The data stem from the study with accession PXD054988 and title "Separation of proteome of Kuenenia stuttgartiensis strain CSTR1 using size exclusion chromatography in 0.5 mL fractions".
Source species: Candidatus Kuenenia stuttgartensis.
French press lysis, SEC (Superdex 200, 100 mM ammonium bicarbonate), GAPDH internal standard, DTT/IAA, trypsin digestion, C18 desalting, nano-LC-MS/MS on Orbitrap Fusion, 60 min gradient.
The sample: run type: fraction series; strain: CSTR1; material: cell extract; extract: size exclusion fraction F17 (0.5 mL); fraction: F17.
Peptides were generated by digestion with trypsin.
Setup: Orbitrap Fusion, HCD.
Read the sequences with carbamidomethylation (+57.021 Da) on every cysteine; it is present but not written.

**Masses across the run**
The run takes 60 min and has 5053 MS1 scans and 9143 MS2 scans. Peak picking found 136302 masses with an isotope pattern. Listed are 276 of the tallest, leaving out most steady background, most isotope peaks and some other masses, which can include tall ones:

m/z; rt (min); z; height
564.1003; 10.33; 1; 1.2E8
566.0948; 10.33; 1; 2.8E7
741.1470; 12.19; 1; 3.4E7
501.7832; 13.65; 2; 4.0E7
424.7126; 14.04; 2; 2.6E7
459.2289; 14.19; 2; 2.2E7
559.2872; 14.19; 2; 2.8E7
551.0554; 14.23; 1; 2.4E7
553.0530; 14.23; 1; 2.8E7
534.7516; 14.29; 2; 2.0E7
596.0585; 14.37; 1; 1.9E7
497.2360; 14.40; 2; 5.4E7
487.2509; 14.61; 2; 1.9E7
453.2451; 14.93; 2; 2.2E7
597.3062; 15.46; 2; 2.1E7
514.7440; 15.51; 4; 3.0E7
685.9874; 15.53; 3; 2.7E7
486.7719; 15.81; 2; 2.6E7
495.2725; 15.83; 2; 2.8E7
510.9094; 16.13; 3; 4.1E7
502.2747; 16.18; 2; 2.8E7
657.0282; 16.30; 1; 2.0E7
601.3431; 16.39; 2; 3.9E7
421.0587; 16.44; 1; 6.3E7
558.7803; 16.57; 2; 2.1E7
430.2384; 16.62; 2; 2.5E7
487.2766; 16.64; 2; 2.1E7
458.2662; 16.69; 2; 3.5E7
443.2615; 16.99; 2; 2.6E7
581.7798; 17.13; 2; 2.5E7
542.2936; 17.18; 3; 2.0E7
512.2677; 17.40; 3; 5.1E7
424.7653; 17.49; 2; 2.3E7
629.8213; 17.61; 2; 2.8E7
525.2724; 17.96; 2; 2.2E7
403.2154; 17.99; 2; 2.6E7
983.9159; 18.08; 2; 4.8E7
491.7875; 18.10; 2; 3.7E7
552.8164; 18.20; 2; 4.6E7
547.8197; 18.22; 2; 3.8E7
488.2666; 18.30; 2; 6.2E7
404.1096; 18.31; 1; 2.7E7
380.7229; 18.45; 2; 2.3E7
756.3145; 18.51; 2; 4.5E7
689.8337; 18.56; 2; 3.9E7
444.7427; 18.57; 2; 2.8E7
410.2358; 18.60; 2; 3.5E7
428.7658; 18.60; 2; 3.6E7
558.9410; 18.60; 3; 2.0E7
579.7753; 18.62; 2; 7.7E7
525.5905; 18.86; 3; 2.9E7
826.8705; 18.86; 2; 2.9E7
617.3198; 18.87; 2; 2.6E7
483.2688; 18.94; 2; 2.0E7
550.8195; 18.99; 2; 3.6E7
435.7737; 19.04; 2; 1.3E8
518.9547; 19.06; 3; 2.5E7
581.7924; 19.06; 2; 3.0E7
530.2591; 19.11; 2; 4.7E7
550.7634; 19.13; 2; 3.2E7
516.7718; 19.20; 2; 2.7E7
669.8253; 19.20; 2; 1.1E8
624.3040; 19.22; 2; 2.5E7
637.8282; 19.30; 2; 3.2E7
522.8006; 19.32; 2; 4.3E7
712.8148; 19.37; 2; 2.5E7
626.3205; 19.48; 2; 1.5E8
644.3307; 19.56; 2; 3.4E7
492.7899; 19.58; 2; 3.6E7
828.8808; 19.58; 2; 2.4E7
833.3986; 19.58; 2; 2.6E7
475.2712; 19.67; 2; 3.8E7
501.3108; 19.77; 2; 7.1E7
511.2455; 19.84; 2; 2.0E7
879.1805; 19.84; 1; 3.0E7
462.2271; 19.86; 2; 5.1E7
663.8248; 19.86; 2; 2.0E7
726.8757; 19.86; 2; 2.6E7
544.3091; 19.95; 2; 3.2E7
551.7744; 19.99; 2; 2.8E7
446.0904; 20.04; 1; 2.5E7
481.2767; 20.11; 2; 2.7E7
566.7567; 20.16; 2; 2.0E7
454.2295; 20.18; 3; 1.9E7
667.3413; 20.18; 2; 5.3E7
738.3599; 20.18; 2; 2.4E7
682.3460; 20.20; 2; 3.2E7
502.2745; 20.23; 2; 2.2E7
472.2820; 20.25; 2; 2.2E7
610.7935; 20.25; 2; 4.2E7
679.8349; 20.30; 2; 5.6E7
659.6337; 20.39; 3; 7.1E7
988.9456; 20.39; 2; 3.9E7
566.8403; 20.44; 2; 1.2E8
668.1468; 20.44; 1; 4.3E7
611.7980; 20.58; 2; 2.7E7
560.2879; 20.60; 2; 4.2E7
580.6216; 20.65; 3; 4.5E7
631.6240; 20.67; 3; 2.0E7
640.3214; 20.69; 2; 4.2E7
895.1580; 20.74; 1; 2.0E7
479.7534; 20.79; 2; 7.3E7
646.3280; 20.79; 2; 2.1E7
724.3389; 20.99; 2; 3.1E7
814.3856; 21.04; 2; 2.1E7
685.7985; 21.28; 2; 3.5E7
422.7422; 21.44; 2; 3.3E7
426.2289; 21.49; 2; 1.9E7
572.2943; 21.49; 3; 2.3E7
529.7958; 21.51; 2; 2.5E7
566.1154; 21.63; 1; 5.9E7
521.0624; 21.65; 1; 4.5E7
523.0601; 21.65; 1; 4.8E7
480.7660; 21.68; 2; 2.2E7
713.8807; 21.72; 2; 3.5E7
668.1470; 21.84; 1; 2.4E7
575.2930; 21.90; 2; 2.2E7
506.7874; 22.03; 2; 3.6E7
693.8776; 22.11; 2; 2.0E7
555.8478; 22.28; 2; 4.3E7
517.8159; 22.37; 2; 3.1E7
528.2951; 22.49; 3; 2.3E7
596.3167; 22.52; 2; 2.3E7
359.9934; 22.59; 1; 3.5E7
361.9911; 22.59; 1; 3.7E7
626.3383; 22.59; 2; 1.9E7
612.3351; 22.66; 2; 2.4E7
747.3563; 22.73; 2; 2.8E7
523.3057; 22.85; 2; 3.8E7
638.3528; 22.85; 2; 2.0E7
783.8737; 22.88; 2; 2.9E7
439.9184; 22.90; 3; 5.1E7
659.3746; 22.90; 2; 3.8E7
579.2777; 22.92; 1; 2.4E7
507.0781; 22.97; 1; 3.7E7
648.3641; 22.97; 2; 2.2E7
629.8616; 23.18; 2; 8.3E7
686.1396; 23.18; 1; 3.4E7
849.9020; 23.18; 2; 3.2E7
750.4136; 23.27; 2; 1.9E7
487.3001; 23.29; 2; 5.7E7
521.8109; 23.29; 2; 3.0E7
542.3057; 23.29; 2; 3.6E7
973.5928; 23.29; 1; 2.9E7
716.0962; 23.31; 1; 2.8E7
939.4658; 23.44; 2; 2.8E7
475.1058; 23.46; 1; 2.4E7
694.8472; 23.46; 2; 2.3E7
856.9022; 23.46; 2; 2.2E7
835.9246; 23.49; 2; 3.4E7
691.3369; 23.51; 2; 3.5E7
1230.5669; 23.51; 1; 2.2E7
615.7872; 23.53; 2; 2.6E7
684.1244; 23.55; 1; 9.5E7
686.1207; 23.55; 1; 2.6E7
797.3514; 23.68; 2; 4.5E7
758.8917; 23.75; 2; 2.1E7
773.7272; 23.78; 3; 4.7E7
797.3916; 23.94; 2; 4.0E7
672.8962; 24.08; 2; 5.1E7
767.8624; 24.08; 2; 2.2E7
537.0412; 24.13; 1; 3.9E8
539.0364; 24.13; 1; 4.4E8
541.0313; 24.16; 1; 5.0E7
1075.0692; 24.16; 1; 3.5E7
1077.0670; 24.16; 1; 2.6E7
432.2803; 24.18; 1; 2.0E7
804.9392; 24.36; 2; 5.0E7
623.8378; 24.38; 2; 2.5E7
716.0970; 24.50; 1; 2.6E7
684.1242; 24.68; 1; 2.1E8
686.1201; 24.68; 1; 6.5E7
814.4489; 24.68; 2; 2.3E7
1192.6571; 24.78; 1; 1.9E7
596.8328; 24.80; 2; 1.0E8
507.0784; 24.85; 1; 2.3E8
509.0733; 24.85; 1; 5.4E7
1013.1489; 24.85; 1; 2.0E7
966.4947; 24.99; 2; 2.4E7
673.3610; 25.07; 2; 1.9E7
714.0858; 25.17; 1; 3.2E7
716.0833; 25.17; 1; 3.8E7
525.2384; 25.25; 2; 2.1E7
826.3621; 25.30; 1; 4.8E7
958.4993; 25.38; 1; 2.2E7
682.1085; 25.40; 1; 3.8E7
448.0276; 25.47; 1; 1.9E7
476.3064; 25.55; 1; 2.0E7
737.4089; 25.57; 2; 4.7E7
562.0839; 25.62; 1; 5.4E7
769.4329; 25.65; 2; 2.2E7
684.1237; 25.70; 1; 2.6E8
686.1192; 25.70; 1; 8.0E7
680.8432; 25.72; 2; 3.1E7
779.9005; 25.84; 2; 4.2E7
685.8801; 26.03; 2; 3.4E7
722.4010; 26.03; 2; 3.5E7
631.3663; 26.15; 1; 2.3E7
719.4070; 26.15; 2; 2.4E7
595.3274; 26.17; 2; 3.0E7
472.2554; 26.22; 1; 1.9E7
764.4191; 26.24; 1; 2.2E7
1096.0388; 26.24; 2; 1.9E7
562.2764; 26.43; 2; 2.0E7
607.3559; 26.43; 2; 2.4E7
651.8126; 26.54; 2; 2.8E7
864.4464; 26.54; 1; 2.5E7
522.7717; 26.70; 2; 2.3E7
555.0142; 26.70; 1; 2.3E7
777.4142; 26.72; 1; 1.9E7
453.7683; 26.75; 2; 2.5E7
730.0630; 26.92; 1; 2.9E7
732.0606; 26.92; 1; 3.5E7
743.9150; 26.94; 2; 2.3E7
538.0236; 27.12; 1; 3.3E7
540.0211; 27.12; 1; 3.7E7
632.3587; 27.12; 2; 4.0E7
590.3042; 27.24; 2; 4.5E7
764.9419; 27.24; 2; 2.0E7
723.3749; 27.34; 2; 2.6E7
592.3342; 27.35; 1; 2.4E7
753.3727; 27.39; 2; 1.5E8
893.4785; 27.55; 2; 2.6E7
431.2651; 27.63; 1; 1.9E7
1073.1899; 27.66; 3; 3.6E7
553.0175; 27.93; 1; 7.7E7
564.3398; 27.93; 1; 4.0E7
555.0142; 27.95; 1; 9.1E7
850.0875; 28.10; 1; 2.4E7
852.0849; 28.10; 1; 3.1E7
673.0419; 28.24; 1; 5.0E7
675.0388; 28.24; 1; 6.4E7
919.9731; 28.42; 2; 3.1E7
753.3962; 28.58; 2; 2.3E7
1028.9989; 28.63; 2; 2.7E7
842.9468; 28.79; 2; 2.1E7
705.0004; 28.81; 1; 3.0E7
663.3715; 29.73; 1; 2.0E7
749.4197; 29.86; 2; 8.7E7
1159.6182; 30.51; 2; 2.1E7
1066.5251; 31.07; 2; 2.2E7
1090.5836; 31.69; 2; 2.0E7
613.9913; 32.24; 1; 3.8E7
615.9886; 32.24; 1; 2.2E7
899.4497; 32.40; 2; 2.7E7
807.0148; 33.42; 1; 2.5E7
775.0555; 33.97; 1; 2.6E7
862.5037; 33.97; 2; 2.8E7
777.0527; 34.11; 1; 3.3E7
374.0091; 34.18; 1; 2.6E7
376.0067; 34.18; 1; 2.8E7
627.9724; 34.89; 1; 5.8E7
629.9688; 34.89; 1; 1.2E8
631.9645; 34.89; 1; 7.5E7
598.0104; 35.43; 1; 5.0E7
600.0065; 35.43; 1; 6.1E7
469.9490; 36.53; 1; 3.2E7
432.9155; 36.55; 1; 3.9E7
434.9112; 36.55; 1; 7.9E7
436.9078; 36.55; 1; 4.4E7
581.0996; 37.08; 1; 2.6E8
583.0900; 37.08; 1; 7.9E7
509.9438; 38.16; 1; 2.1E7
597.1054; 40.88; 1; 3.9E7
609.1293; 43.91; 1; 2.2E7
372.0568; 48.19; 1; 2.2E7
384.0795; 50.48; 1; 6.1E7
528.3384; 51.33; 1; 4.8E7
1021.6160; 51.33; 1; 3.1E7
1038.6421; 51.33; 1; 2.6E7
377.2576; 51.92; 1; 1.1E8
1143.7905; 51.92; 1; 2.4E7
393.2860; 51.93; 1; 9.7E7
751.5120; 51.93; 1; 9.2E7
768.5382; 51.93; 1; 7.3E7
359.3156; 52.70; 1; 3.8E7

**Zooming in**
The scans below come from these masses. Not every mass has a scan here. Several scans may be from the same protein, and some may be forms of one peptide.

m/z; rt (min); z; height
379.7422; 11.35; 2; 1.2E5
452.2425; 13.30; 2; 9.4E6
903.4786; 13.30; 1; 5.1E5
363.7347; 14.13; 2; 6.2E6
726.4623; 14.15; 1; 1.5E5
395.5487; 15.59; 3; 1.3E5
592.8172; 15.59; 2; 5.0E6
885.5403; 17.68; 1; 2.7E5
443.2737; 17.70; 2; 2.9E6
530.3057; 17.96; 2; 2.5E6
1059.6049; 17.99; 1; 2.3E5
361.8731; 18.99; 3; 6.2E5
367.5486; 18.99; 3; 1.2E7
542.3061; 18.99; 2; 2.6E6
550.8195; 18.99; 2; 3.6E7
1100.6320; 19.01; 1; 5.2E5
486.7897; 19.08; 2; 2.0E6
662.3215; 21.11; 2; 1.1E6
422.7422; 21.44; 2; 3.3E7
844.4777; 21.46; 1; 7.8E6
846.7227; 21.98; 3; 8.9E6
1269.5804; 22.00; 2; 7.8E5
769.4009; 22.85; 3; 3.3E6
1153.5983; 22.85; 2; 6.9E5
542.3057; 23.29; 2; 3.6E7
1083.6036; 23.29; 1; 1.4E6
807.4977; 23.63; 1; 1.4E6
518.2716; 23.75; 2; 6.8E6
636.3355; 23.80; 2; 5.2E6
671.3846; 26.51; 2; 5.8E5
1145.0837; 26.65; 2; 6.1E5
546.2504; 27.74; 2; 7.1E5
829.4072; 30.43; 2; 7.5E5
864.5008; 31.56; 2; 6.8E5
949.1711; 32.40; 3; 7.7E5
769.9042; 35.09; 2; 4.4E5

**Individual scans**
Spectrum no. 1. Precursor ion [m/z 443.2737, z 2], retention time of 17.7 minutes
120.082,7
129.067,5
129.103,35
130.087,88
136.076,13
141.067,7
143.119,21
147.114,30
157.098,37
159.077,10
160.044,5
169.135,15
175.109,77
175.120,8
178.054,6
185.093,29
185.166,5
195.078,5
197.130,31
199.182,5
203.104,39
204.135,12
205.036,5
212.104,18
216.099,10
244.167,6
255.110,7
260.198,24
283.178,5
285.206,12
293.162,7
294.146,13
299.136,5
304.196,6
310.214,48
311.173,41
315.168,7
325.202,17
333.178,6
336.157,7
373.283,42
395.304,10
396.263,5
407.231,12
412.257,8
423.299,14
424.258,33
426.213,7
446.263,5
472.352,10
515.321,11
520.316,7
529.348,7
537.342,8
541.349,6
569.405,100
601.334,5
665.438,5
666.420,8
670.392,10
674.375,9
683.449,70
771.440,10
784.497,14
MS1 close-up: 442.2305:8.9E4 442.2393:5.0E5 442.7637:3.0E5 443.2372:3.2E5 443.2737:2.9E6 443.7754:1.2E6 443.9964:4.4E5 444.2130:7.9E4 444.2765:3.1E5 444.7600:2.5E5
Peak labels: 129.10 (y1-H2O), 130.09 (y1-NH3), 147.11 (y1), 169.14 (int PV-CO), 175.11 (a2), 185.09 (b2-H2O), 197.13 (int PV), 203.10 (b2), 212.10 (int NP), 216.10 (int TN), 260.20 (y2), 285.21 (y5++), 299.14 (b3-H2O), 310.21 (int PVL), 311.17 (int NPV), 373.28 (y3), 423.30 (int PVLL), 424.26 (int NPVL), 472.35 (y4), 569.41 (y5), 666.42 (y6-NH3), 683.45 (y6), 784.50 (y7)
Rank 1: TTNPVLLK
Confidence: near certain, 99%
Also possible: -

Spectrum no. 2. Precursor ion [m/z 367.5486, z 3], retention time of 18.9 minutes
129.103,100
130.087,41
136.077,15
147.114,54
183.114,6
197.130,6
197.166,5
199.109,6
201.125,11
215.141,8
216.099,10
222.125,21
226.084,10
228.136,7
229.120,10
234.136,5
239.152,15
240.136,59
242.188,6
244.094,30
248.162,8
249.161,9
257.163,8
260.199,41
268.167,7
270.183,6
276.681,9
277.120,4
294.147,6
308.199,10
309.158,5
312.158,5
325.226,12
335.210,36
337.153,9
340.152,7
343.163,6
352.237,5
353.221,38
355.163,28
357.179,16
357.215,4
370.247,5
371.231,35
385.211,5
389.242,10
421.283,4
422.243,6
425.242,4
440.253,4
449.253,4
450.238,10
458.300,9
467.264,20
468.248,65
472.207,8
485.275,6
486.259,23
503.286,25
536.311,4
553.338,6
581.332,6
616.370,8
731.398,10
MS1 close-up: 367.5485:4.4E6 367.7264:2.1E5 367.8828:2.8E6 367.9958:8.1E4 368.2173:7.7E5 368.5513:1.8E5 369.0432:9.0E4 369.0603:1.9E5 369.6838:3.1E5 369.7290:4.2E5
Peak labels: 129.10 (y1-H2O), 130.09 (y1-NH3), 147.11 (y1), 201.13 (int ID-CO), 216.10 (int NE-CO), 226.08 (int NE-H2O), 228.14 (int LN), 229.12 (int ID), 234.14 (b4-H2O++), 239.15 (b2-H2O), 240.14 (b2-NH3), 242.19 (y2-H2O), 244.09 (int NE), 257.16 (b2), 260.20 (y2), 343.16 (int DLN), 352.24 (b3-H2O), 353.22 (b3-NH3), 357.18 (int LNE), 357.22 (int KID), 370.25 (b3), 371.23 (y3-H2O), 389.24 (y3), 467.26 (b4-H2O), 468.25 (b4-NH3), 472.21 (int DLNE), 485.28 (b4), 486.26 (y4-NH3), 503.29 (y4), 581.33 (b5-NH3), 616.37 (y5), 731.40 (y6)
Rank 1: QKIDLNELK
Confidence: near certain, 99%
Also possible: -

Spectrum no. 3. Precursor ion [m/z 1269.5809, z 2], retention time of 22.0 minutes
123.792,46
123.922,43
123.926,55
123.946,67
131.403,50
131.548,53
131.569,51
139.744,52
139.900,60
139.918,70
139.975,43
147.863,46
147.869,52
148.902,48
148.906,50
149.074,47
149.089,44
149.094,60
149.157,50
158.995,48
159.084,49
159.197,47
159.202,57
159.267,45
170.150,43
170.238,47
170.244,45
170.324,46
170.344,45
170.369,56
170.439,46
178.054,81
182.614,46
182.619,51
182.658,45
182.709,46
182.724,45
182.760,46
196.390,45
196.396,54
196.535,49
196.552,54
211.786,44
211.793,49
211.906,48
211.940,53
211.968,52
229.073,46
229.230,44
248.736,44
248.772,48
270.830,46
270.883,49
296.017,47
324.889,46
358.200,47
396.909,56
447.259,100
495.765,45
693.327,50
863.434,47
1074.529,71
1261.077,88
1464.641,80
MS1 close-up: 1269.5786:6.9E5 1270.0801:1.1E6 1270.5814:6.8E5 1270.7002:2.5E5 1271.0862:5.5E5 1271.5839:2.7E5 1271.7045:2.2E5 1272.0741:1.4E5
Peak labels: 447.26 (y4), 693.33 (y6), 863.43 (y8), 1074.53 (y10), 1261.08 (precursor-NH3++), 1464.64 (b13)
Rank 1: VRVPTACGGCEYNPNGIMDTQAK
Confidence: toss-up, 60%
Also possible: another sequence or form (toss-up, 40%)

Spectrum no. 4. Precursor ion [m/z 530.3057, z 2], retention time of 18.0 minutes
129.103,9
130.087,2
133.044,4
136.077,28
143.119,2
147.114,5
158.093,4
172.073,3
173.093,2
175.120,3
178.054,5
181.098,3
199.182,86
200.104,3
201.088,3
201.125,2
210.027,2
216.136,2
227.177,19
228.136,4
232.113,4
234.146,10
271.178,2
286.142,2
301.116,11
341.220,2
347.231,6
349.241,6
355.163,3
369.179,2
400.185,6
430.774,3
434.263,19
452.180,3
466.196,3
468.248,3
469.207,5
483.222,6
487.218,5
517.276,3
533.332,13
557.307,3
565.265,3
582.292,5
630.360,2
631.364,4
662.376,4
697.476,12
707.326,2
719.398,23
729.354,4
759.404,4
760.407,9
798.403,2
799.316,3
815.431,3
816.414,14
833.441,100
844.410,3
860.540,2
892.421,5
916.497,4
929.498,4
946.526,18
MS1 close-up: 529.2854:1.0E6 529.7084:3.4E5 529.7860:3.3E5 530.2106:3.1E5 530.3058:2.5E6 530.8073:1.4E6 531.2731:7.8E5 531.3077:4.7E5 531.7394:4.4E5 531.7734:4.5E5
Peak labels: 129.10 (y1-H2O), 130.09 (y1-NH3), 147.11 (y1), 172.07 (int NG), 199.18 (a2), 201.13 (int SI), 216.14 (y2-H2O), 227.18 (b2), 228.14 (int IN), 234.15 (y2), 286.14 (int GEV), 301.12 (int NGE), 341.22 (b3), 347.23 (y3), 400.19 (int NGEV), 434.26 (y4), 533.33 (y5), 662.38 (y6), 719.40 (y7), 815.43 (y8-H2O), 816.41 (y8-NH3), 833.44 (y8), 929.50 (y9-NH3), 946.53 (y9)
Rank 1: IINGEVSISK
Confidence: near certain, 99%
Also possible: -

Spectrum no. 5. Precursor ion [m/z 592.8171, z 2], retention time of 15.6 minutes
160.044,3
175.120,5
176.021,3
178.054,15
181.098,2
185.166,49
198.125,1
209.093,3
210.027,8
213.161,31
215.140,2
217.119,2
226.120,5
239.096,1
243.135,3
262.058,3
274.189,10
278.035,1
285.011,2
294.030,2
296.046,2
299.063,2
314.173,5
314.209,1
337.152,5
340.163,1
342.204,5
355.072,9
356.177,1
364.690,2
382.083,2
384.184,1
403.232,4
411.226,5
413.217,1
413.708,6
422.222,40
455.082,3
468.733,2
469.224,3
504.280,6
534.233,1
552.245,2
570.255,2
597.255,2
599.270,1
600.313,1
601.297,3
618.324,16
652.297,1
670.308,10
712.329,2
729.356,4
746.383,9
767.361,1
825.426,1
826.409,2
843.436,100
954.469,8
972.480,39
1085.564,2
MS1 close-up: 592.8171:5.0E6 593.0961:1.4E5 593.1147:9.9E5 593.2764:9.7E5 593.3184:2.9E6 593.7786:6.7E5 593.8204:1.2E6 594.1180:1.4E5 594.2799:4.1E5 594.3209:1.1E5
Peak labels: 175.12 (y1), 185.17 (a2), 198.13 (int PQ-CO), 213.16 (b2), 215.14 (int IE-CO), 226.12 (int PQ), 243.14 (int IE), 274.19 (y2), 314.21 (a3), 340.16 (int PQN), 342.20 (b3), 364.69 (y6-H2O++), 403.23 (y3), 413.22 (y7-H2O++), 413.71 (y7-NH3++), 422.22 (y7++), 504.28 (y4), 570.26 (int PQNTE), 600.31 (y5-H2O), 601.30 (y5-NH3), 618.32 (y5), 729.36 (y6-NH3), 746.38 (y6), 825.43 (y7-H2O), 826.41 (y7-NH3), 843.44 (y7), 954.47 (y8-H2O), 972.48 (y8), 1085.56 (y9)
Rank 1: VIEPQNTEVR
Confidence: near certain, 99%
Also possible: -

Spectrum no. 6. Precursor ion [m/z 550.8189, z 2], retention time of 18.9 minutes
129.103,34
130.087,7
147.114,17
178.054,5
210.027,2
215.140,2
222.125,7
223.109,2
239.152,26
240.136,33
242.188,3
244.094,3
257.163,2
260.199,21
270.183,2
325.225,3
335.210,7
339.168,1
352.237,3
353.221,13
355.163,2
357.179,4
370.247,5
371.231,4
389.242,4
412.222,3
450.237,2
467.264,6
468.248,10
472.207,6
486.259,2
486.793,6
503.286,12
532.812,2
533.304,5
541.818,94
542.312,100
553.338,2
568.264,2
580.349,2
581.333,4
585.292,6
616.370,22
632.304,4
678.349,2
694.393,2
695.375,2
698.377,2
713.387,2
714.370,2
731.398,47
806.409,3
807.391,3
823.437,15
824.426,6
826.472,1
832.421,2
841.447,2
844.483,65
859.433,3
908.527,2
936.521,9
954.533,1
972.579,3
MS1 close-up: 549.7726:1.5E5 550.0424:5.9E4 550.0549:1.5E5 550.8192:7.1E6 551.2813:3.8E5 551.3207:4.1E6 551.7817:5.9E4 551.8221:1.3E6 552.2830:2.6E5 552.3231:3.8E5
The same neutral mass as scan 2, at another charge and at about the same time. The peaks in common include that scan's b2, b3, y1, y2, y3, y4, y5 and y6.
Peak labels: 129.10 (y1-H2O), 130.09 (y1-NH3), 147.11 (y1), 239.15 (b2-H2O), 240.14 (b2-NH3), 242.19 (y2-H2O), 244.09 (int NE), 257.16 (b2), 260.20 (y2), 339.17 (int LNE-H2O), 352.24 (b3-H2O), 353.22 (b3-NH3), 357.18 (int LNE), 370.25 (b3), 371.23 (y3-H2O), 389.24 (y3), 412.22 (b7-H2O++), 467.26 (b4-H2O), 468.25 (b4-NH3), 472.21 (int DLNE), 486.26 (y4-NH3), 486.79 (y8++), 503.29 (y4), 541.82 (precursor-H2O++), 542.31 (precursor-NH3++), 580.35 (b5-H2O), 581.33 (b5-NH3), 616.37 (y5), 694.39 (b6-H2O), 695.38 (b6-NH3), 713.39 (y6-H2O), 714.37 (y6-NH3), 731.40 (y6), 823.44 (b7-H2O), 824.43 (b7-NH3), 826.47 (y7-H2O), 841.45 (b7), 844.48 (y7), 936.52 (b8-H2O), 954.53 (b8), 972.58 (y8)
Rank 1: QKIDLNELK
Confidence: near certain, 99%
Also possible: -

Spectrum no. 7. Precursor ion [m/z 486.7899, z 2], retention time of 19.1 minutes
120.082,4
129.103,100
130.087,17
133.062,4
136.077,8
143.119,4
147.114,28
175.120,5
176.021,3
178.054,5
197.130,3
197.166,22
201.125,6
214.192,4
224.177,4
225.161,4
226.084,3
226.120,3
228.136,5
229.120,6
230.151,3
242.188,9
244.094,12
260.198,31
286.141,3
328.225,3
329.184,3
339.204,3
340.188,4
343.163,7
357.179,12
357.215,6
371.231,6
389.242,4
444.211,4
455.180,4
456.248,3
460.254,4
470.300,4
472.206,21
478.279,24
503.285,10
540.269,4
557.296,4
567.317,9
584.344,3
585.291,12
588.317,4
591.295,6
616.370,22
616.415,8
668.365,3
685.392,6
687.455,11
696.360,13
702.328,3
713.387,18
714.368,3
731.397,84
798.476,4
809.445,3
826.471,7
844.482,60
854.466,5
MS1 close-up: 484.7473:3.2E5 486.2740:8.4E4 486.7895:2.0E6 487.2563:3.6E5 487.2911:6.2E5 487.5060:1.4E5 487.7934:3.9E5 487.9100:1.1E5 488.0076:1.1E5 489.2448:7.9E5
Compared with scan 6, this peptide measures about 128.06 Da lighter. The peaks in common include scan 6's y1, y2, y3, y4, y5, y6 and y7. Shifted by that mass: scan 6's b3 to 242.19 (b2 here), b7 to 713.39 (b6 here), b8 to 826.47 (b7 here).
Peak labels: 129.10 (y1-H2O), 130.09 (y1-NH3), 147.11 (y1), 201.13 (int ID-CO), 214.19 (a2), 224.18 (b2-H2O), 225.16 (b2-NH3), 226.08 (int NE-H2O), 228.14 (int LN), 229.12 (int ID), 242.19 (b2), 244.09 (int NE), 260.20 (y2), 339.20 (b3-H2O), 340.19 (b3-NH3), 343.16 (int DLN), 357.18 (int LNE), 357.22 (b3), 371.23 (y3-H2O), 389.24 (y3), 456.25 (int IDLN), 470.30 (b4), 472.21 (int DLNE), 478.28 (precursor-NH3++), 503.29 (y4), 567.32 (b5-NH3), 584.34 (b5), 616.37 (y5), 685.39 (a6), 696.36 (b6-NH3), 713.39 (b6), 714.37 (y6-NH3), 731.40 (y6), 798.48 (a7), 809.45 (b7-NH3), 826.47 (b7), 844.48 (y7)
Rank 1: KIDLNELK
Confidence: near certain, 99%
Also possible: -

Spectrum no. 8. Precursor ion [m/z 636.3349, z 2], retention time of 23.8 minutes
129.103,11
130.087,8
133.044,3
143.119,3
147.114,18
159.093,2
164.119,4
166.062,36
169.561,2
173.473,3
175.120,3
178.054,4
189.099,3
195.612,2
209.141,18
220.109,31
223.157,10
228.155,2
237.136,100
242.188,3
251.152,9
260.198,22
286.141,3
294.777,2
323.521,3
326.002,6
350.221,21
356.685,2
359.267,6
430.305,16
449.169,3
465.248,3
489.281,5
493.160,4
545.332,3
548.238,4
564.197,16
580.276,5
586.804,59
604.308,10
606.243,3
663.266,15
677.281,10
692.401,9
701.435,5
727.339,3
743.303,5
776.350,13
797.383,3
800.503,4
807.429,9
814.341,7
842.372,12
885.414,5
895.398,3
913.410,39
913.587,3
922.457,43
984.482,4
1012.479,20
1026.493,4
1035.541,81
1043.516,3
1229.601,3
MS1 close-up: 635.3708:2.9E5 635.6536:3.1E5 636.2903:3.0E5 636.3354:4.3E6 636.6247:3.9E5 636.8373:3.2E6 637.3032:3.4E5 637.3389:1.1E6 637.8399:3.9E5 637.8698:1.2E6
Peak labels: 129.10 (y1-H2O), 130.09 (y1-NH3), 147.11 (y1), 209.14 (a2), 223.16 (int HI-CO), 237.14 (b2), 242.19 (y2-H2O), 251.15 (int HI), 260.20 (y2), 286.14 (int DAV), 350.22 (b3), 359.27 (y3), 430.31 (y4), 449.17 (int DFDA), 465.25 (b4), 493.16 (int DDFD), 545.33 (y5), 580.28 (b5), 586.80 (y10++), 692.40 (y6), 727.34 (b6), 807.43 (y7), 842.37 (b7), 885.41 (a8), 895.40 (b8-H2O), 913.41 (b8), 922.46 (y8), 984.48 (a9), 1012.48 (b9), 1035.54 (y9)
Rank 1: VHIDDFDAVIK
Confidence: near certain, 99%
Also possible: -

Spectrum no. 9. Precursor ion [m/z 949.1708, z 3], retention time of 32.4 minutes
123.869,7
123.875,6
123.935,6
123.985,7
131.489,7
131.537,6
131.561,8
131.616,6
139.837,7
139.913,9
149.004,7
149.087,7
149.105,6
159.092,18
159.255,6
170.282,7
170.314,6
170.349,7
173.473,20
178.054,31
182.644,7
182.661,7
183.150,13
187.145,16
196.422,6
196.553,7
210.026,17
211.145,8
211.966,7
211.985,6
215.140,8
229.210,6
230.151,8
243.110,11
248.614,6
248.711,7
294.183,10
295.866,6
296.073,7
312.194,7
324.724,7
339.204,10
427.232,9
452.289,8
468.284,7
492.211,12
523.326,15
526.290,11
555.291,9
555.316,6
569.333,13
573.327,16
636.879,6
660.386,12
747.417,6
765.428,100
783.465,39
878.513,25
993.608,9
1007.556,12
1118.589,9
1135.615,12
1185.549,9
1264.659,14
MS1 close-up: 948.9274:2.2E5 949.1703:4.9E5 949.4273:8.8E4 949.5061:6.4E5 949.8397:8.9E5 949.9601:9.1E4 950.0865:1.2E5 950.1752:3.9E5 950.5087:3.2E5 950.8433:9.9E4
Peak labels: 159.09 (imm. W), 183.15 (int PI-CO), 187.15 (a2), 211.15 (int PI), 215.14 (b2), 230.15 (int TK), 243.11 (y2), 294.18 (int PIT-H2O), 312.19 (int PIT), 339.20 (int PIQ), 427.23 (y4), 452.29 (int IPIQ), 468.28 (int KEPI), 523.33 (int PIQLA), 526.29 (int PITVD), 555.29 (y5), 555.32 (b5-H2O), 573.33 (b5), 660.39 (int PIQLAH), 747.42 (y7-H2O), 765.43 (y7), 783.47 (b7), 878.51 (y8), 993.61 (b9), 1007.56 (y9), 1118.59 (y10-NH3), 1135.62 (y10), 1264.66 (y11)
Rank 1: TITKEPIPITVDSWEQEIPIQLAHS
Confidence: near certain, 99%
Also possible: -

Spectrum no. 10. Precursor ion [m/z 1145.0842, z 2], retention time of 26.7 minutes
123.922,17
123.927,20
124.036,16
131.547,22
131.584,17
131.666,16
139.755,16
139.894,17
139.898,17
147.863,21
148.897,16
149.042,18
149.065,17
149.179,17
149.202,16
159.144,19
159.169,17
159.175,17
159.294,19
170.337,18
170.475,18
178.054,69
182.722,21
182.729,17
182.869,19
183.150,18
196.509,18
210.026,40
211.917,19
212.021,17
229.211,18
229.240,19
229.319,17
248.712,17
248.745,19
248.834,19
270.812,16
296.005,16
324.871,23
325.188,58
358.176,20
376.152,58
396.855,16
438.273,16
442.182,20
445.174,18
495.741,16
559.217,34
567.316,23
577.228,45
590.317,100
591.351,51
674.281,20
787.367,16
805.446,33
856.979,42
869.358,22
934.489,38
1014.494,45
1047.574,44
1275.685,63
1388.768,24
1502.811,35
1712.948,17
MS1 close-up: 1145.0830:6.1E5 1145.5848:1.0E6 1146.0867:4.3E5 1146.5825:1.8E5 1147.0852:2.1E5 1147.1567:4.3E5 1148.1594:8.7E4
Peak labels: 325.19 (int NPI), 376.15 (b3), 438.27 (int PINI), 445.17 (b4-H2O), 559.22 (b5-H2O), 567.32 (int PINIE), 577.23 (b5), 590.32 (y6), 674.28 (b6), 787.37 (b7), 805.45 (y8), 856.98 (y16++), 934.49 (y9), 1014.49 (b9), 1047.57 (y10), 1275.69 (y12), 1388.77 (y13), 1502.81 (y14), 1712.95 (y16)
Rank 1: (pyro)-QYTSNPINIEVIESKPSTGTK
Confidence: near certain, 99%
Also possible: -

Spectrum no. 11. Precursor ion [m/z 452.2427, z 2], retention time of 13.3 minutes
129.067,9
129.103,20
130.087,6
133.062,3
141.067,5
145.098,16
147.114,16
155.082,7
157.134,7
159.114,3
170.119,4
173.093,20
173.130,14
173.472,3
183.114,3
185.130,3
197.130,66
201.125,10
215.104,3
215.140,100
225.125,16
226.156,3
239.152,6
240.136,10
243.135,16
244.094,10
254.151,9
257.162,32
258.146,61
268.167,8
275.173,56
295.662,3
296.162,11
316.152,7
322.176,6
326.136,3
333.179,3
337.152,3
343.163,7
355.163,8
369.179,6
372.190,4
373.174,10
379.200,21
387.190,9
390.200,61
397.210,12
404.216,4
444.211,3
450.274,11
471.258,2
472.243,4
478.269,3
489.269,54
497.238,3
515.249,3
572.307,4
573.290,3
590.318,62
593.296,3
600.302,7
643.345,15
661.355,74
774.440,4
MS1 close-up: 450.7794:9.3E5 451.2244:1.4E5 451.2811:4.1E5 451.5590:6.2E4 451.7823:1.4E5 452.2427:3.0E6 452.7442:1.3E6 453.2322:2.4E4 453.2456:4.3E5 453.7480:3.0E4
Peak labels: 129.10 (y1-H2O), 130.09 (y1-NH3), 145.10 (int AT-CO), 147.11 (y1), 155.08 (int AT-H2O), 157.13 (int LA-CO), 173.09 (int AT), 173.13 (int TV-CO), 183.11 (int TV-H2O), 185.13 (int LA), 201.13 (int TV), 215.10 (int VD), 215.14 (a2), 225.13 (b2-H2O), 243.14 (b2), 244.09 (int DQ), 257.16 (y2-H2O), 258.15 (y2-NH3), 275.17 (y2), 295.66 (y5++), 296.16 (b3-H2O), 316.15 (int TVD), 322.18 (y6-H2O++), 343.16 (int VDQ), 372.19 (y3-H2O), 373.17 (y3-NH3), 387.19 (int ATVD), 390.20 (y3), 397.21 (b4-H2O), 444.21 (int TVDQ), 471.26 (y4-H2O), 472.24 (y4-NH3), 489.27 (y4), 572.31 (y5-H2O), 573.29 (y5-NH3), 590.32 (y5), 643.35 (y6-H2O), 661.36 (y6), 774.44 (y7)
Rank 1: ELATVDQK
Confidence: near certain, 99%
Also possible: -

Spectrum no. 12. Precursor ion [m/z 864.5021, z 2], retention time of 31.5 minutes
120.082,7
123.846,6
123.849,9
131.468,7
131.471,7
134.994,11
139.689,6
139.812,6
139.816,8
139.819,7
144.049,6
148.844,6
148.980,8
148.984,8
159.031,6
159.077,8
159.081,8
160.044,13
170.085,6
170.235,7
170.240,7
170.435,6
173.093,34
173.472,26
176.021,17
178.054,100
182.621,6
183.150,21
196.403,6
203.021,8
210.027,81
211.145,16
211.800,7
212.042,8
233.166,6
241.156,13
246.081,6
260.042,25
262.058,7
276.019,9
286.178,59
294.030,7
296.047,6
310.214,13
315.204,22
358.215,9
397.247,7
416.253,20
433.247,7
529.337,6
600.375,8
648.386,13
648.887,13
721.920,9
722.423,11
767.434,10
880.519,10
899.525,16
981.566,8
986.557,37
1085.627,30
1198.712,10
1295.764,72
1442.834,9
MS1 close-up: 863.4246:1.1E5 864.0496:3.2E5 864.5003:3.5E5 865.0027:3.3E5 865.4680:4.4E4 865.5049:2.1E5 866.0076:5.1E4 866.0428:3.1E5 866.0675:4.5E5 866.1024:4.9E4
Peak labels: 120.08 (imm. F), 173.09 (b2), 286.18 (b3), 310.21 (int PIV), 315.20 (y3), 358.22 (int IFP), 397.25 (int PIVS), 416.25 (y4), 433.25 (b4), 529.34 (y5), 600.38 (y6), 648.39 (y13++), 648.89 (y13++ isotope), 721.92 (y14++), 722.42 (y14++ isotope), 899.53 (y9), 986.56 (y10), 1085.63 (y11), 1198.71 (y12), 1295.76 (y13), 1442.83 (y14)
Rank 1: TAIFPIVSGELAITPAK
Confidence: near certain, 99%
Also possible: -

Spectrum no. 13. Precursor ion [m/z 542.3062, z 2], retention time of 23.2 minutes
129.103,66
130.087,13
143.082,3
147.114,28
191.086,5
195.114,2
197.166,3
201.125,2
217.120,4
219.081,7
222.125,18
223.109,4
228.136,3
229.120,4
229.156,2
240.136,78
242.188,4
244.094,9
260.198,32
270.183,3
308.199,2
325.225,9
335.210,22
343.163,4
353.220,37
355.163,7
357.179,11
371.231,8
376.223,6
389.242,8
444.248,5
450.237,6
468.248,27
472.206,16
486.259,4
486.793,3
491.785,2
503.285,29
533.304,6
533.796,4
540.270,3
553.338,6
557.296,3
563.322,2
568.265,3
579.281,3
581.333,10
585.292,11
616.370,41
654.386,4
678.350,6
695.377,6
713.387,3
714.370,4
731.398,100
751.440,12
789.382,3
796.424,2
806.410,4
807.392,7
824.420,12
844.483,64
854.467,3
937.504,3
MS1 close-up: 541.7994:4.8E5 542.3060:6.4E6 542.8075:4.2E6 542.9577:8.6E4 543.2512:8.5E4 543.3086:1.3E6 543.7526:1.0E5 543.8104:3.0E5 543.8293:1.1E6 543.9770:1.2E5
Relative to scan 6, this peptide measures about 17.03 Da lighter. Shared peaks include scan 6's y1, y2, y3, y4, y5, y6, y7 and y8++. Shifted by that mass: scan 6's b2 to 240.14, b3 to 353.22, b7 to 824.42, b8 to 937.50.
Peak labels: 129.10 (y1-H2O), 130.09 (y1-NH3), 147.11 (y1), 201.13 (int ID-CO), 222.13 (b2-H2O), 223.11 (b2-NH3), 228.14 (int LN), 229.12 (int ID), 240.14 (b2), 242.19 (y2-H2O), 244.09 (int NE), 260.20 (y2), 325.23 (a3), 335.21 (b3-H2O), 343.16 (int DLN), 353.22 (b3), 357.18 (int LNE), 371.23 (y3-H2O), 389.24 (y3), 450.24 (b4-H2O), 468.25 (b4), 472.21 (int DLNE), 486.26 (y4-NH3), 486.79 (y8++), 503.29 (y4), 533.30 (precursor-H2O++), 533.80 (precursor-NH3++), 553.34 (a5), 563.32 (b5-H2O), 581.33 (b5), 616.37 (y5), 678.35 (b6-NH3), 695.38 (b6), 713.39 (y6-H2O), 714.37 (y6-NH3), 731.40 (y6), 796.42 (a7), 806.41 (b7-H2O), 807.39 (b7-NH3), 824.42 (b7), 844.48 (y7), 937.50 (b8)
Rank 1: (pyro)-QKIDLNELK
Confidence: near certain, 99%
Also possible: -

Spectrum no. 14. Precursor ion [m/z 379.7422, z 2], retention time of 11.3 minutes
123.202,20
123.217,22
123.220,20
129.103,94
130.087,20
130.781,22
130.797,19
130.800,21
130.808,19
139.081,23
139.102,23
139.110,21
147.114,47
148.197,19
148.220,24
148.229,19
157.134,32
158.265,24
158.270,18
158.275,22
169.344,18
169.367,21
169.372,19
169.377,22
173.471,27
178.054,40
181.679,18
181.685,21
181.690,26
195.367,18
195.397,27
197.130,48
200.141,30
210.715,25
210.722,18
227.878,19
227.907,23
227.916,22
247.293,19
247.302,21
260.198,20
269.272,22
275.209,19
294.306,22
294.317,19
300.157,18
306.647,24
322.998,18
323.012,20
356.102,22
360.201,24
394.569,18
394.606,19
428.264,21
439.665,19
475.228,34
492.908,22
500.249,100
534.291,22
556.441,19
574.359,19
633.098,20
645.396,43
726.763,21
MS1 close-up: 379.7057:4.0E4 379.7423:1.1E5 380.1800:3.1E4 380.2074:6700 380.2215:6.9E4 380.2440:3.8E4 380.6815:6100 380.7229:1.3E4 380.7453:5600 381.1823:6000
Peak labels: 129.10 (y1-H2O), 130.09 (y1-NH3), 147.11 (y1), 157.13 (a2), 275.21 (y2), 574.36 (y5), 645.40 (y6)
Rank 1: IAEVAKK
Confidence: toss-up, 60%
Also possible: another sequence or form (toss-up, 40%)

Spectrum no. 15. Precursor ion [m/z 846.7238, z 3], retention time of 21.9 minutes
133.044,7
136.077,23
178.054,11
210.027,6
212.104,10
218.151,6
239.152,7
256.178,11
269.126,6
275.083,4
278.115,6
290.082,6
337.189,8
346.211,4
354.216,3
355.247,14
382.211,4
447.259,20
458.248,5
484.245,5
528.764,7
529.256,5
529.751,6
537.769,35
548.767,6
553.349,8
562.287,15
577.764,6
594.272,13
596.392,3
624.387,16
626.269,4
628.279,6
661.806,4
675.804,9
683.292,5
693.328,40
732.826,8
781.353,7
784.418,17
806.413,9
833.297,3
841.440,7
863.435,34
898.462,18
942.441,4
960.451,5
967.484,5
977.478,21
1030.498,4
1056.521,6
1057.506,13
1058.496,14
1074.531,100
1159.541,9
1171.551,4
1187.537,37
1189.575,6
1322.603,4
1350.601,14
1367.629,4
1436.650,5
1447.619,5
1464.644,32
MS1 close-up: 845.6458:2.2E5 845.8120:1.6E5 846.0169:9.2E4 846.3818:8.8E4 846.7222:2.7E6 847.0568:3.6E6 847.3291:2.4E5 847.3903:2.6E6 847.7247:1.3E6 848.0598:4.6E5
Peak labels: 133.04 (imm. C(cam)), 136.08 (imm. Y), 212.10 (int NP), 218.15 (y2), 239.15 (b2-NH3), 256.18 (b2), 269.13 (int PNG), 275.08 (int CGG), 278.12 (int YN), 290.08 (int CE), 346.21 (y3), 355.25 (b3), 382.21 (int PNGI), 447.26 (y4), 528.76 (y10-H2O++), 529.26 (y10-NH3++), 529.75 (b10++), 537.77 (y10++), 553.35 (b5), 562.29 (y5), 594.27 (b11++), 596.39 (a6), 624.39 (b6), 628.28 (int PNGIMD), 675.80 (b12++), 693.33 (y6), 732.83 (b13++), 781.35 (b14++), 784.42 (b7), 806.41 (y7), 841.44 (b8), 863.44 (y8), 898.46 (b9), 960.45 (y9-NH3), 977.48 (y9), 1030.50 (a10), 1056.52 (y10-H2O), 1057.51 (y10-NH3), 1058.50 (b10), 1074.53 (y10), 1159.54 (a11), 1171.55 (y11-NH3), 1187.54 (b11), 1322.60 (a12), 1350.60 (b12), 1436.65 (a13), 1447.62 (b13-NH3), 1464.64 (b13)
Rank 1: VRVPTACGGCEYNPNGIMDTQAK
Confidence: near certain, 99%
Also possible: -

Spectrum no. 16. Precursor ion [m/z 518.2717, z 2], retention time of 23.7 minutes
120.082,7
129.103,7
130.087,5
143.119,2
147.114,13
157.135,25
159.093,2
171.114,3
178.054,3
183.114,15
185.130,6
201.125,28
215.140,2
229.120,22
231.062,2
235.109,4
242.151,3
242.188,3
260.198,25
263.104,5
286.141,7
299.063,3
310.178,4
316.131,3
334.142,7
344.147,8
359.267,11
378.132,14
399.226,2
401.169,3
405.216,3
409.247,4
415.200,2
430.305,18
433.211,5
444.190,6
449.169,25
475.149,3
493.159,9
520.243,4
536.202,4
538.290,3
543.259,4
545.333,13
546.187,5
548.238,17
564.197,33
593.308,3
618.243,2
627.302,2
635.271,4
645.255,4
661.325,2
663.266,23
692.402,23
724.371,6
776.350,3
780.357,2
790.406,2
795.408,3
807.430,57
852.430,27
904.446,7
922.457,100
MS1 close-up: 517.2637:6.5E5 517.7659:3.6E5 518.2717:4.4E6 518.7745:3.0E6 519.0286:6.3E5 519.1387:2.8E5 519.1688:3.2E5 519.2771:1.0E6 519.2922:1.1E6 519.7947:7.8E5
Compared with scan 8, the neutral mass is about 236.13 Da lighter. The peaks in common include scan 8's y1, y2, y3, y4, y5, y6, y7 and y8. Moved by the same mass: that scan's b4 to 229.12 (b2 here), b5 to 344.15 (b3 here), b9 to 776.35 (b7 here).
Peak labels: 120.08 (imm. F), 129.10 (y1-H2O), 130.09 (y1-NH3), 143.12 (int AV-CO), 147.11 (y1), 171.11 (int AV), 201.13 (a2), 229.12 (b2), 231.06 (int DD), 235.11 (int DF-CO), 242.19 (y2-H2O), 260.20 (y2), 263.10 (int DF), 286.14 (int DAV), 334.14 (int FDA), 344.15 (b3), 359.27 (y3), 378.13 (int DDF), 399.23 (int DAVI), 430.31 (y4), 433.21 (int FDAV), 449.17 (int DFDA), 493.16 (int DDFD), 545.33 (y5), 692.40 (y6), 776.35 (b7), 790.41 (y7-NH3), 807.43 (y7), 904.45 (y8-H2O), 922.46 (y8)
Rank 1: IDDFDAVIK
Confidence: near certain, 99%
Also possible: -

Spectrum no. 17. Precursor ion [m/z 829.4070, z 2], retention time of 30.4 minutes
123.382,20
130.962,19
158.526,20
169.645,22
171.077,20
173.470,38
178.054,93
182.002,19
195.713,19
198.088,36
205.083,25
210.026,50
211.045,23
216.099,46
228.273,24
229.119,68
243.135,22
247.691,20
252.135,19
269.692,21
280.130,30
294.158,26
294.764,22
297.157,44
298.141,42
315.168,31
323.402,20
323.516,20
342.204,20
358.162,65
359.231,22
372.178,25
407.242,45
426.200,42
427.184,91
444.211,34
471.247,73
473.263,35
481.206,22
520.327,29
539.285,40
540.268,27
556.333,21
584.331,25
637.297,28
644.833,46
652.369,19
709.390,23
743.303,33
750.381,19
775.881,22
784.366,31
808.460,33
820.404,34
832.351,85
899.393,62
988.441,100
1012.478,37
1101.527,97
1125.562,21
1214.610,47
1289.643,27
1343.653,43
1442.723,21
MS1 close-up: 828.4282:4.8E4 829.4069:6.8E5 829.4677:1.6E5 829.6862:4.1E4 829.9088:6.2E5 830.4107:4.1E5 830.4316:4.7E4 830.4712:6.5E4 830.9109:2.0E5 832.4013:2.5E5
Peak labels: 198.09 (b2-H2O), 205.08 (y2), 216.10 (b2), 229.12 (int VE), 243.14 (int EI), 294.16 (int GVH), 297.16 (b3-H2O), 298.14 (b3-NH3), 315.17 (b3), 342.20 (int VEI), 407.24 (int IGVH), 426.20 (b4-H2O), 427.18 (b4-NH3), 444.21 (b4), 473.26 (b9-H2O++), 481.21 (int HIDD), 539.29 (b5-H2O), 540.27 (b5-NH3), 644.83 (b12-H2O++), 652.37 (b6-H2O), 709.39 (b7-H2O), 775.88 (b14-H2O++), 808.46 (b8-H2O), 820.40 (precursor-H2O++), 832.35 (y7), 988.44 (y9), 1101.53 (y10), 1214.61 (y11), 1289.64 (b12-NH3), 1343.65 (y12), 1442.72 (y13)
Rank 1: QSVEIIGVHIDDFDA
Confidence: near certain, 99%
Also possible: -

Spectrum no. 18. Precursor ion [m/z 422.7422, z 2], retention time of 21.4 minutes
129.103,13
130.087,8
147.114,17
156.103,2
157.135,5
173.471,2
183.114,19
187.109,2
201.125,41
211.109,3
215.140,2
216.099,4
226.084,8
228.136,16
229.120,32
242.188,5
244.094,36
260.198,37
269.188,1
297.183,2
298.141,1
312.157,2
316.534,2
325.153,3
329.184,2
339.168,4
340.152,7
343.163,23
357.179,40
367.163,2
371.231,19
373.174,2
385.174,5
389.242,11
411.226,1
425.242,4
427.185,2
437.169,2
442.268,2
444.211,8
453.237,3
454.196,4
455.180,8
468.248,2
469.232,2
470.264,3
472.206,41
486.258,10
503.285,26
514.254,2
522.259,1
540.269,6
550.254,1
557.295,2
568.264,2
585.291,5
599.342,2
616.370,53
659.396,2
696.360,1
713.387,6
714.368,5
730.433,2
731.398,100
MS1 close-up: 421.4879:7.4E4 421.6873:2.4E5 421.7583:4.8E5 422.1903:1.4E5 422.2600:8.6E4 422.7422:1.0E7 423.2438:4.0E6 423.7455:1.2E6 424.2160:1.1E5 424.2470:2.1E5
Relative to scan 7, this peptide measures about 128.10 Da lighter. Recurring here: scan 7's y1, y2, y3, y4, y5 and y6. Shifted by that mass: scan 7's b3 to 229.12 (b2 here), b6 to 585.29 (b5 here).
Peak labels: 129.10 (y1-H2O), 130.09 (y1-NH3), 147.11 (y1), 201.13 (a2), 211.11 (b2-H2O), 216.10 (int NE-CO), 226.08 (int NE-H2O), 228.14 (int LN), 229.12 (b2), 242.19 (y2-H2O), 244.09 (int NE), 260.20 (y2), 339.17 (int LNE-H2O), 343.16 (int DLN), 357.18 (int LNE), 371.23 (y3-H2O), 389.24 (y3), 470.26 (int LNEL), 472.21 (int DLNE), 486.26 (y4-NH3), 503.29 (y4), 557.30 (a5), 568.26 (b5-NH3), 585.29 (b5), 599.34 (y5-NH3), 616.37 (y5), 713.39 (y6-H2O), 714.37 (y6-NH3), 731.40 (y6)
Rank 1: IDLNELK
Confidence: near certain, 99%
Also possible: -

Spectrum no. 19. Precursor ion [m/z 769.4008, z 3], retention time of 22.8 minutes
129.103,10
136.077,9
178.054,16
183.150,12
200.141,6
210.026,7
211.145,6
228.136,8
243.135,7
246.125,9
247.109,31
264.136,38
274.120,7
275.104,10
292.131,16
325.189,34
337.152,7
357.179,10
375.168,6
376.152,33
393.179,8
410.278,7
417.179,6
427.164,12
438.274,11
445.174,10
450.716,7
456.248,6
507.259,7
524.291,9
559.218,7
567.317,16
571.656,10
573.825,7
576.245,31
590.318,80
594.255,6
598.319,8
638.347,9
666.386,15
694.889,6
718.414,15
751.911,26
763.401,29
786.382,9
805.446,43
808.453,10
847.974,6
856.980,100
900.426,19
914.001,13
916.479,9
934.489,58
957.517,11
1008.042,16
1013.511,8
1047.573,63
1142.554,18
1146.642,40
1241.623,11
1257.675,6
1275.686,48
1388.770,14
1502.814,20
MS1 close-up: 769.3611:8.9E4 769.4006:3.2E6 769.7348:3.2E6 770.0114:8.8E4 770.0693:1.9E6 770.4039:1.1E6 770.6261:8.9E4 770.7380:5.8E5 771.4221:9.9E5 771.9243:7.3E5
Against scan 10, this peptide measures about 17.03 Da heavier. The peaks in common include that scan's y6, y8, y9, y10, y12, y13, y14 and y16++. Moved by the same mass: that scan's b3 to 393.18, b5 to 594.26.
Peak labels: 129.10 (y1-H2O), 136.08 (imm. Y), 183.15 (int PI-CO), 200.14 (int IN-CO), 211.15 (int PI), 228.14 (int IN), 243.14 (int IE), 264.14 (a2), 274.12 (b2-H2O), 275.10 (b2-NH3), 292.13 (b2), 325.19 (int NPI), 357.18 (int NIE), 375.17 (b3-H2O), 376.15 (b3-NH3), 393.18 (b3), 438.27 (int PINI), 456.25 (int NIEV), 524.29 (y10++), 567.32 (int PINIE), 573.83 (y11++), 576.25 (b5-H2O), 590.32 (y6), 594.26 (b5), 638.35 (y12++), 666.39 (int PINIEV), 694.89 (y13++), 718.41 (y7), 751.91 (y14++), 763.40 (precursor-H2O+++), 786.38 (b7-H2O), 805.45 (y8), 808.45 (y15++), 847.97 (y16-H2O++), 856.98 (y16++), 900.43 (b8-H2O), 914.00 (y17++), 916.48 (y9-H2O), 934.49 (y9), 957.52 (y18++), 1008.04 (y19++), 1013.51 (b9-H2O), 1047.57 (y10), 1142.55 (b10-H2O), 1146.64 (y11), 1241.62 (b11-H2O), 1257.68 (y12-H2O), 1275.69 (y12), 1388.77 (y13), 1502.81 (y14)
Rank 1: QYTSNPINIEVIESKPSTGTK
Confidence: near certain, 99%
Also possible: -

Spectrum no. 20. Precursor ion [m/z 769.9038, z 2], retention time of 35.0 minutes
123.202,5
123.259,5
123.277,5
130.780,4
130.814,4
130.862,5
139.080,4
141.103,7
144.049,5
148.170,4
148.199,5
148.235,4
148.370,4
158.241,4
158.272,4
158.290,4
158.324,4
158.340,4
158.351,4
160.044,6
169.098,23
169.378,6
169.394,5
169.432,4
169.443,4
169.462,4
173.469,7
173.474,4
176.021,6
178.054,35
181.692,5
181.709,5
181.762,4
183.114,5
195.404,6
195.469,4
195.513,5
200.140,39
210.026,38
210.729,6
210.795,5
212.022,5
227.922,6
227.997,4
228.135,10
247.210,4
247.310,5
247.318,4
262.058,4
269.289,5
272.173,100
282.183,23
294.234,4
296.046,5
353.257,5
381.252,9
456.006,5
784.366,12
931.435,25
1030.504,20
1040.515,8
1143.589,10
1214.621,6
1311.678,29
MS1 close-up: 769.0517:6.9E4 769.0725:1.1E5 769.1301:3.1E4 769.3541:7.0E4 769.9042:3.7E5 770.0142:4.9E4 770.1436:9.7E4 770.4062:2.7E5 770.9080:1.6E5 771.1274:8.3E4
Peak labels: 141.10 (int PA-CO), 169.10 (int PA), 200.14 (a2), 228.14 (b2), 272.17 (y2), 282.18 (int IPA), 381.25 (int PAIV), 784.37 (y6), 931.44 (y7), 1030.50 (y8), 1143.59 (y9), 1214.62 (y10), 1311.68 (y11)
Rank 1: NIPAIVFSYFDPR
Confidence: near certain, 99%
Also possible: -

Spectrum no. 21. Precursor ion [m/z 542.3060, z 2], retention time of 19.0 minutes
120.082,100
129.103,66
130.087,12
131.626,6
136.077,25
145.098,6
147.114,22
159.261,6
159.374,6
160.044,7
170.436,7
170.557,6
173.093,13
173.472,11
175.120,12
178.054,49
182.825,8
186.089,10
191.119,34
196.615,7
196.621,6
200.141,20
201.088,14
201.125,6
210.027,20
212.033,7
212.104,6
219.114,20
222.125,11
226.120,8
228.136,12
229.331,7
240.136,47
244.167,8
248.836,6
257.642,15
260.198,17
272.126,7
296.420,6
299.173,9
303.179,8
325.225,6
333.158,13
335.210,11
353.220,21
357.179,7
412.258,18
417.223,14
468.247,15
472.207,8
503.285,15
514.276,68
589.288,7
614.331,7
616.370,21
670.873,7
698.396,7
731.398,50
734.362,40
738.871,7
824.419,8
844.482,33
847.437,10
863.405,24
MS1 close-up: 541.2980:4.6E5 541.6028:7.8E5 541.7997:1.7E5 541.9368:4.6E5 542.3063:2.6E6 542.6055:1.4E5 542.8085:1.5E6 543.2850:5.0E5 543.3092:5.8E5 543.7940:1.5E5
Same precursor as scan 13, but 4 min earlier. Shared peaks include scan 13's b4, b7, y1, y2, y4, y5, y6 and y7.
Peak labels: 129.10 (y1-H2O), 130.09 (y1-NH3), 147.11 (y1), 222.13 (b2-H2O), 240.14 (b2), 260.20 (y2), 325.23 (a3), 335.21 (b3-H2O), 353.22 (b3), 357.18 (int LNE), 468.25 (b4), 472.21 (int DLNE), 503.29 (y4), 616.37 (y5), 731.40 (y6), 824.42 (b7), 844.48 (y7)
Rank 1: (pyro)-QKIDLNELK
Confidence: near certain, 99%
Also possible: -

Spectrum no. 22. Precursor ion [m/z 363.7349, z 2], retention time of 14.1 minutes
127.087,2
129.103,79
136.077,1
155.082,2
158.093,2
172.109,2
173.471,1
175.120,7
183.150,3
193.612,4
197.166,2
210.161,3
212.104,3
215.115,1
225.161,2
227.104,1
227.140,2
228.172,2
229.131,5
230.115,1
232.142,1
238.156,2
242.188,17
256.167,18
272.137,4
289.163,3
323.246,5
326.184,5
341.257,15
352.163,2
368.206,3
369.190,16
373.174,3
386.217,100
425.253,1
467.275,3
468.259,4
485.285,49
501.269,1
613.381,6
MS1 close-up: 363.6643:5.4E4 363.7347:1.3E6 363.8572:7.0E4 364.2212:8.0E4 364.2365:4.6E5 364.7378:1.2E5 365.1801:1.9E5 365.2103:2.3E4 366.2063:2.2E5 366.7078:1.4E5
Peak labels: 127.09 (int PG-CO), 155.08 (int PG), 158.09 (y1-NH3), 175.12 (y1), 193.61 (y4++), 212.10 (int PGG), 215.12 (y2-NH3), 225.16 (b2-NH3), 228.17 (int KV), 232.14 (y2), 242.19 (b2), 272.14 (y3-NH3), 289.16 (y3), 323.25 (b3-H2O), 341.26 (b3), 368.21 (y4-H2O), 369.19 (y4-NH3), 386.22 (y4), 468.26 (y5-NH3), 485.29 (y5), 613.38 (y6)
Rank 1: LKVPGGR
Confidence: near certain, 99%
Also possible: -

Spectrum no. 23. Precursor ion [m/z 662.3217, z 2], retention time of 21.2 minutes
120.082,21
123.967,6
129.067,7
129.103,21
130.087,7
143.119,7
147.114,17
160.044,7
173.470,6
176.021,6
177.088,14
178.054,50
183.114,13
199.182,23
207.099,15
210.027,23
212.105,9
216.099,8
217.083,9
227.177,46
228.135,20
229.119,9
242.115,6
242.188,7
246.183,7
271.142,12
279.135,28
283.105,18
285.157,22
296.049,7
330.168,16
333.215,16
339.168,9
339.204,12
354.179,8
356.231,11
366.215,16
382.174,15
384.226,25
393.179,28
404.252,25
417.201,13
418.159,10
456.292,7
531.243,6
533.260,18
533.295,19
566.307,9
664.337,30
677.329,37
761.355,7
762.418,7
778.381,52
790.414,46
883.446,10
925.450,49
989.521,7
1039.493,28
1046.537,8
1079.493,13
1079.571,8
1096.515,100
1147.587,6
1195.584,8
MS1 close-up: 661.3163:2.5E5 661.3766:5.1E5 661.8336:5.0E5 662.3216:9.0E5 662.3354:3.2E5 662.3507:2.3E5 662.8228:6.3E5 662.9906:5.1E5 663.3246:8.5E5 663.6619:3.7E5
Peak labels: 120.08 (imm. F), 129.07 (b2), 129.10 (y1-H2O), 130.09 (y1-NH3), 147.11 (y1), 228.14 (b3), 246.18 (y2), 271.14 (int VGN), 285.16 (b4), 333.22 (y3), 382.17 (b5-NH3), 404.25 (y4), 533.30 (y5), 664.34 (y6), 761.36 (y7-NH3), 778.38 (y7), 925.45 (y8), 1039.49 (y9), 1079.49 (y10-NH3), 1096.52 (y10), 1195.58 (y11)
Rank 1: GAVGNFNMEASVK
Confidence: near certain, 99%
Also possible: -

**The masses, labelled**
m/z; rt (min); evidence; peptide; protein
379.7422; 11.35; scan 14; IAEVAKK (uncertain); asrC, if the peptide is right
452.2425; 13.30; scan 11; ELATVDQK; asrC
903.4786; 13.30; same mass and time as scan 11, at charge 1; ELATVDQK; asrC
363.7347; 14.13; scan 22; LKVPGGR; asrC
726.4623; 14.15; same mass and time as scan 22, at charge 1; LKVPGGR; asrC
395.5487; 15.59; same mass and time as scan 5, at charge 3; VIEPQNTEVR; BatD (Q1Q2F8)
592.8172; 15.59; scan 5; VIEPQNTEVR; BatD (Q1Q2F8)
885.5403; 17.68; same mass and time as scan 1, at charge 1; TTNPVLLK; BatD (Q1Q2F8)
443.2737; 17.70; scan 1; TTNPVLLK; BatD (Q1Q2F8)
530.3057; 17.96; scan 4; IINGEVSISK; BatD (Q1Q2F8)
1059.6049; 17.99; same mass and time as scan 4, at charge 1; IINGEVSISK; BatD (Q1Q2F8)
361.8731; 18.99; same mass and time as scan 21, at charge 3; (pyro)-QKIDLNELK; asrC
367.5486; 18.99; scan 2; QKIDLNELK; asrC
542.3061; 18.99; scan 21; (pyro)-QKIDLNELK; asrC
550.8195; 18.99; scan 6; QKIDLNELK; asrC
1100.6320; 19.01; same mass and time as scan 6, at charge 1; QKIDLNELK; asrC
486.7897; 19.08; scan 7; KIDLNELK; asrC
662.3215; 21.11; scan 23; GAVGNFNMEASVK; BatD (Q1Q2F8)
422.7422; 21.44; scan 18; IDLNELK; asrC
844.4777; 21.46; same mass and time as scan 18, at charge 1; IDLNELK; asrC
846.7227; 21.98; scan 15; VRVPTACGGCEYNPNGIMDTQAK; asrC
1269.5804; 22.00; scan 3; VRVPTACGGCEYNPNGIMDTQAK (uncertain); asrC, if the peptide is right
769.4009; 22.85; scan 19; QYTSNPINIEVIESKPSTGTK; BatD (Q1Q2F8)
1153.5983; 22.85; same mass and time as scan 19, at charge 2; QYTSNPINIEVIESKPSTGTK; BatD (Q1Q2F8)
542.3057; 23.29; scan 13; (pyro)-QKIDLNELK; asrC
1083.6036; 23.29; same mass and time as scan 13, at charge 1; (pyro)-QKIDLNELK; asrC
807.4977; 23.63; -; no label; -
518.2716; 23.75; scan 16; IDDFDAVIK; asrC
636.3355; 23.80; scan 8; VHIDDFDAVIK; asrC
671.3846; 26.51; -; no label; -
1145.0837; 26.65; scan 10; (pyro)-QYTSNPINIEVIESKPSTGTK; BatD (Q1Q2F8)
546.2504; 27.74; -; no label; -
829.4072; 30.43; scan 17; QSVEIIGVHIDDFDA; asrC
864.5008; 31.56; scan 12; TAIFPIVSGELAITPAK; BatD (Q1Q2F8)
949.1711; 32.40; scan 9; TITKEPIPITVDSWEQEIPIQLAHS; BatD (Q1Q2F8)
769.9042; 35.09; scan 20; NIPAIVFSYFDPR; BatD (Q1Q2F8)

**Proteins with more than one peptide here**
- Scans 1, 4, 5, 9, 10, 12, 19, 20 and 23: 8 peptides of BatD (KsCSTR_19080, Q1Q2F8, Kuenenia stuttgartiensis). These scans cover residues 83-92, 119-139, 218-234, 277-284, 299-311, 376-398 and 404-428 of its 613 residues.
- Scans 2, 6, 7, 8, 11, 13, 15, 16, 17, 18, 21 and 22: 9 peptides of Dissimilatory sulfite reductase (Desulfoviridin), alpha and beta subunits (asrC, Q1Q5M8, Kuenenia stuttgartiensis). These scans cover residues 8-16, 33-39, 67-92 and 100-122 of its 296 residues. Scans 3 and 14 may belong here too.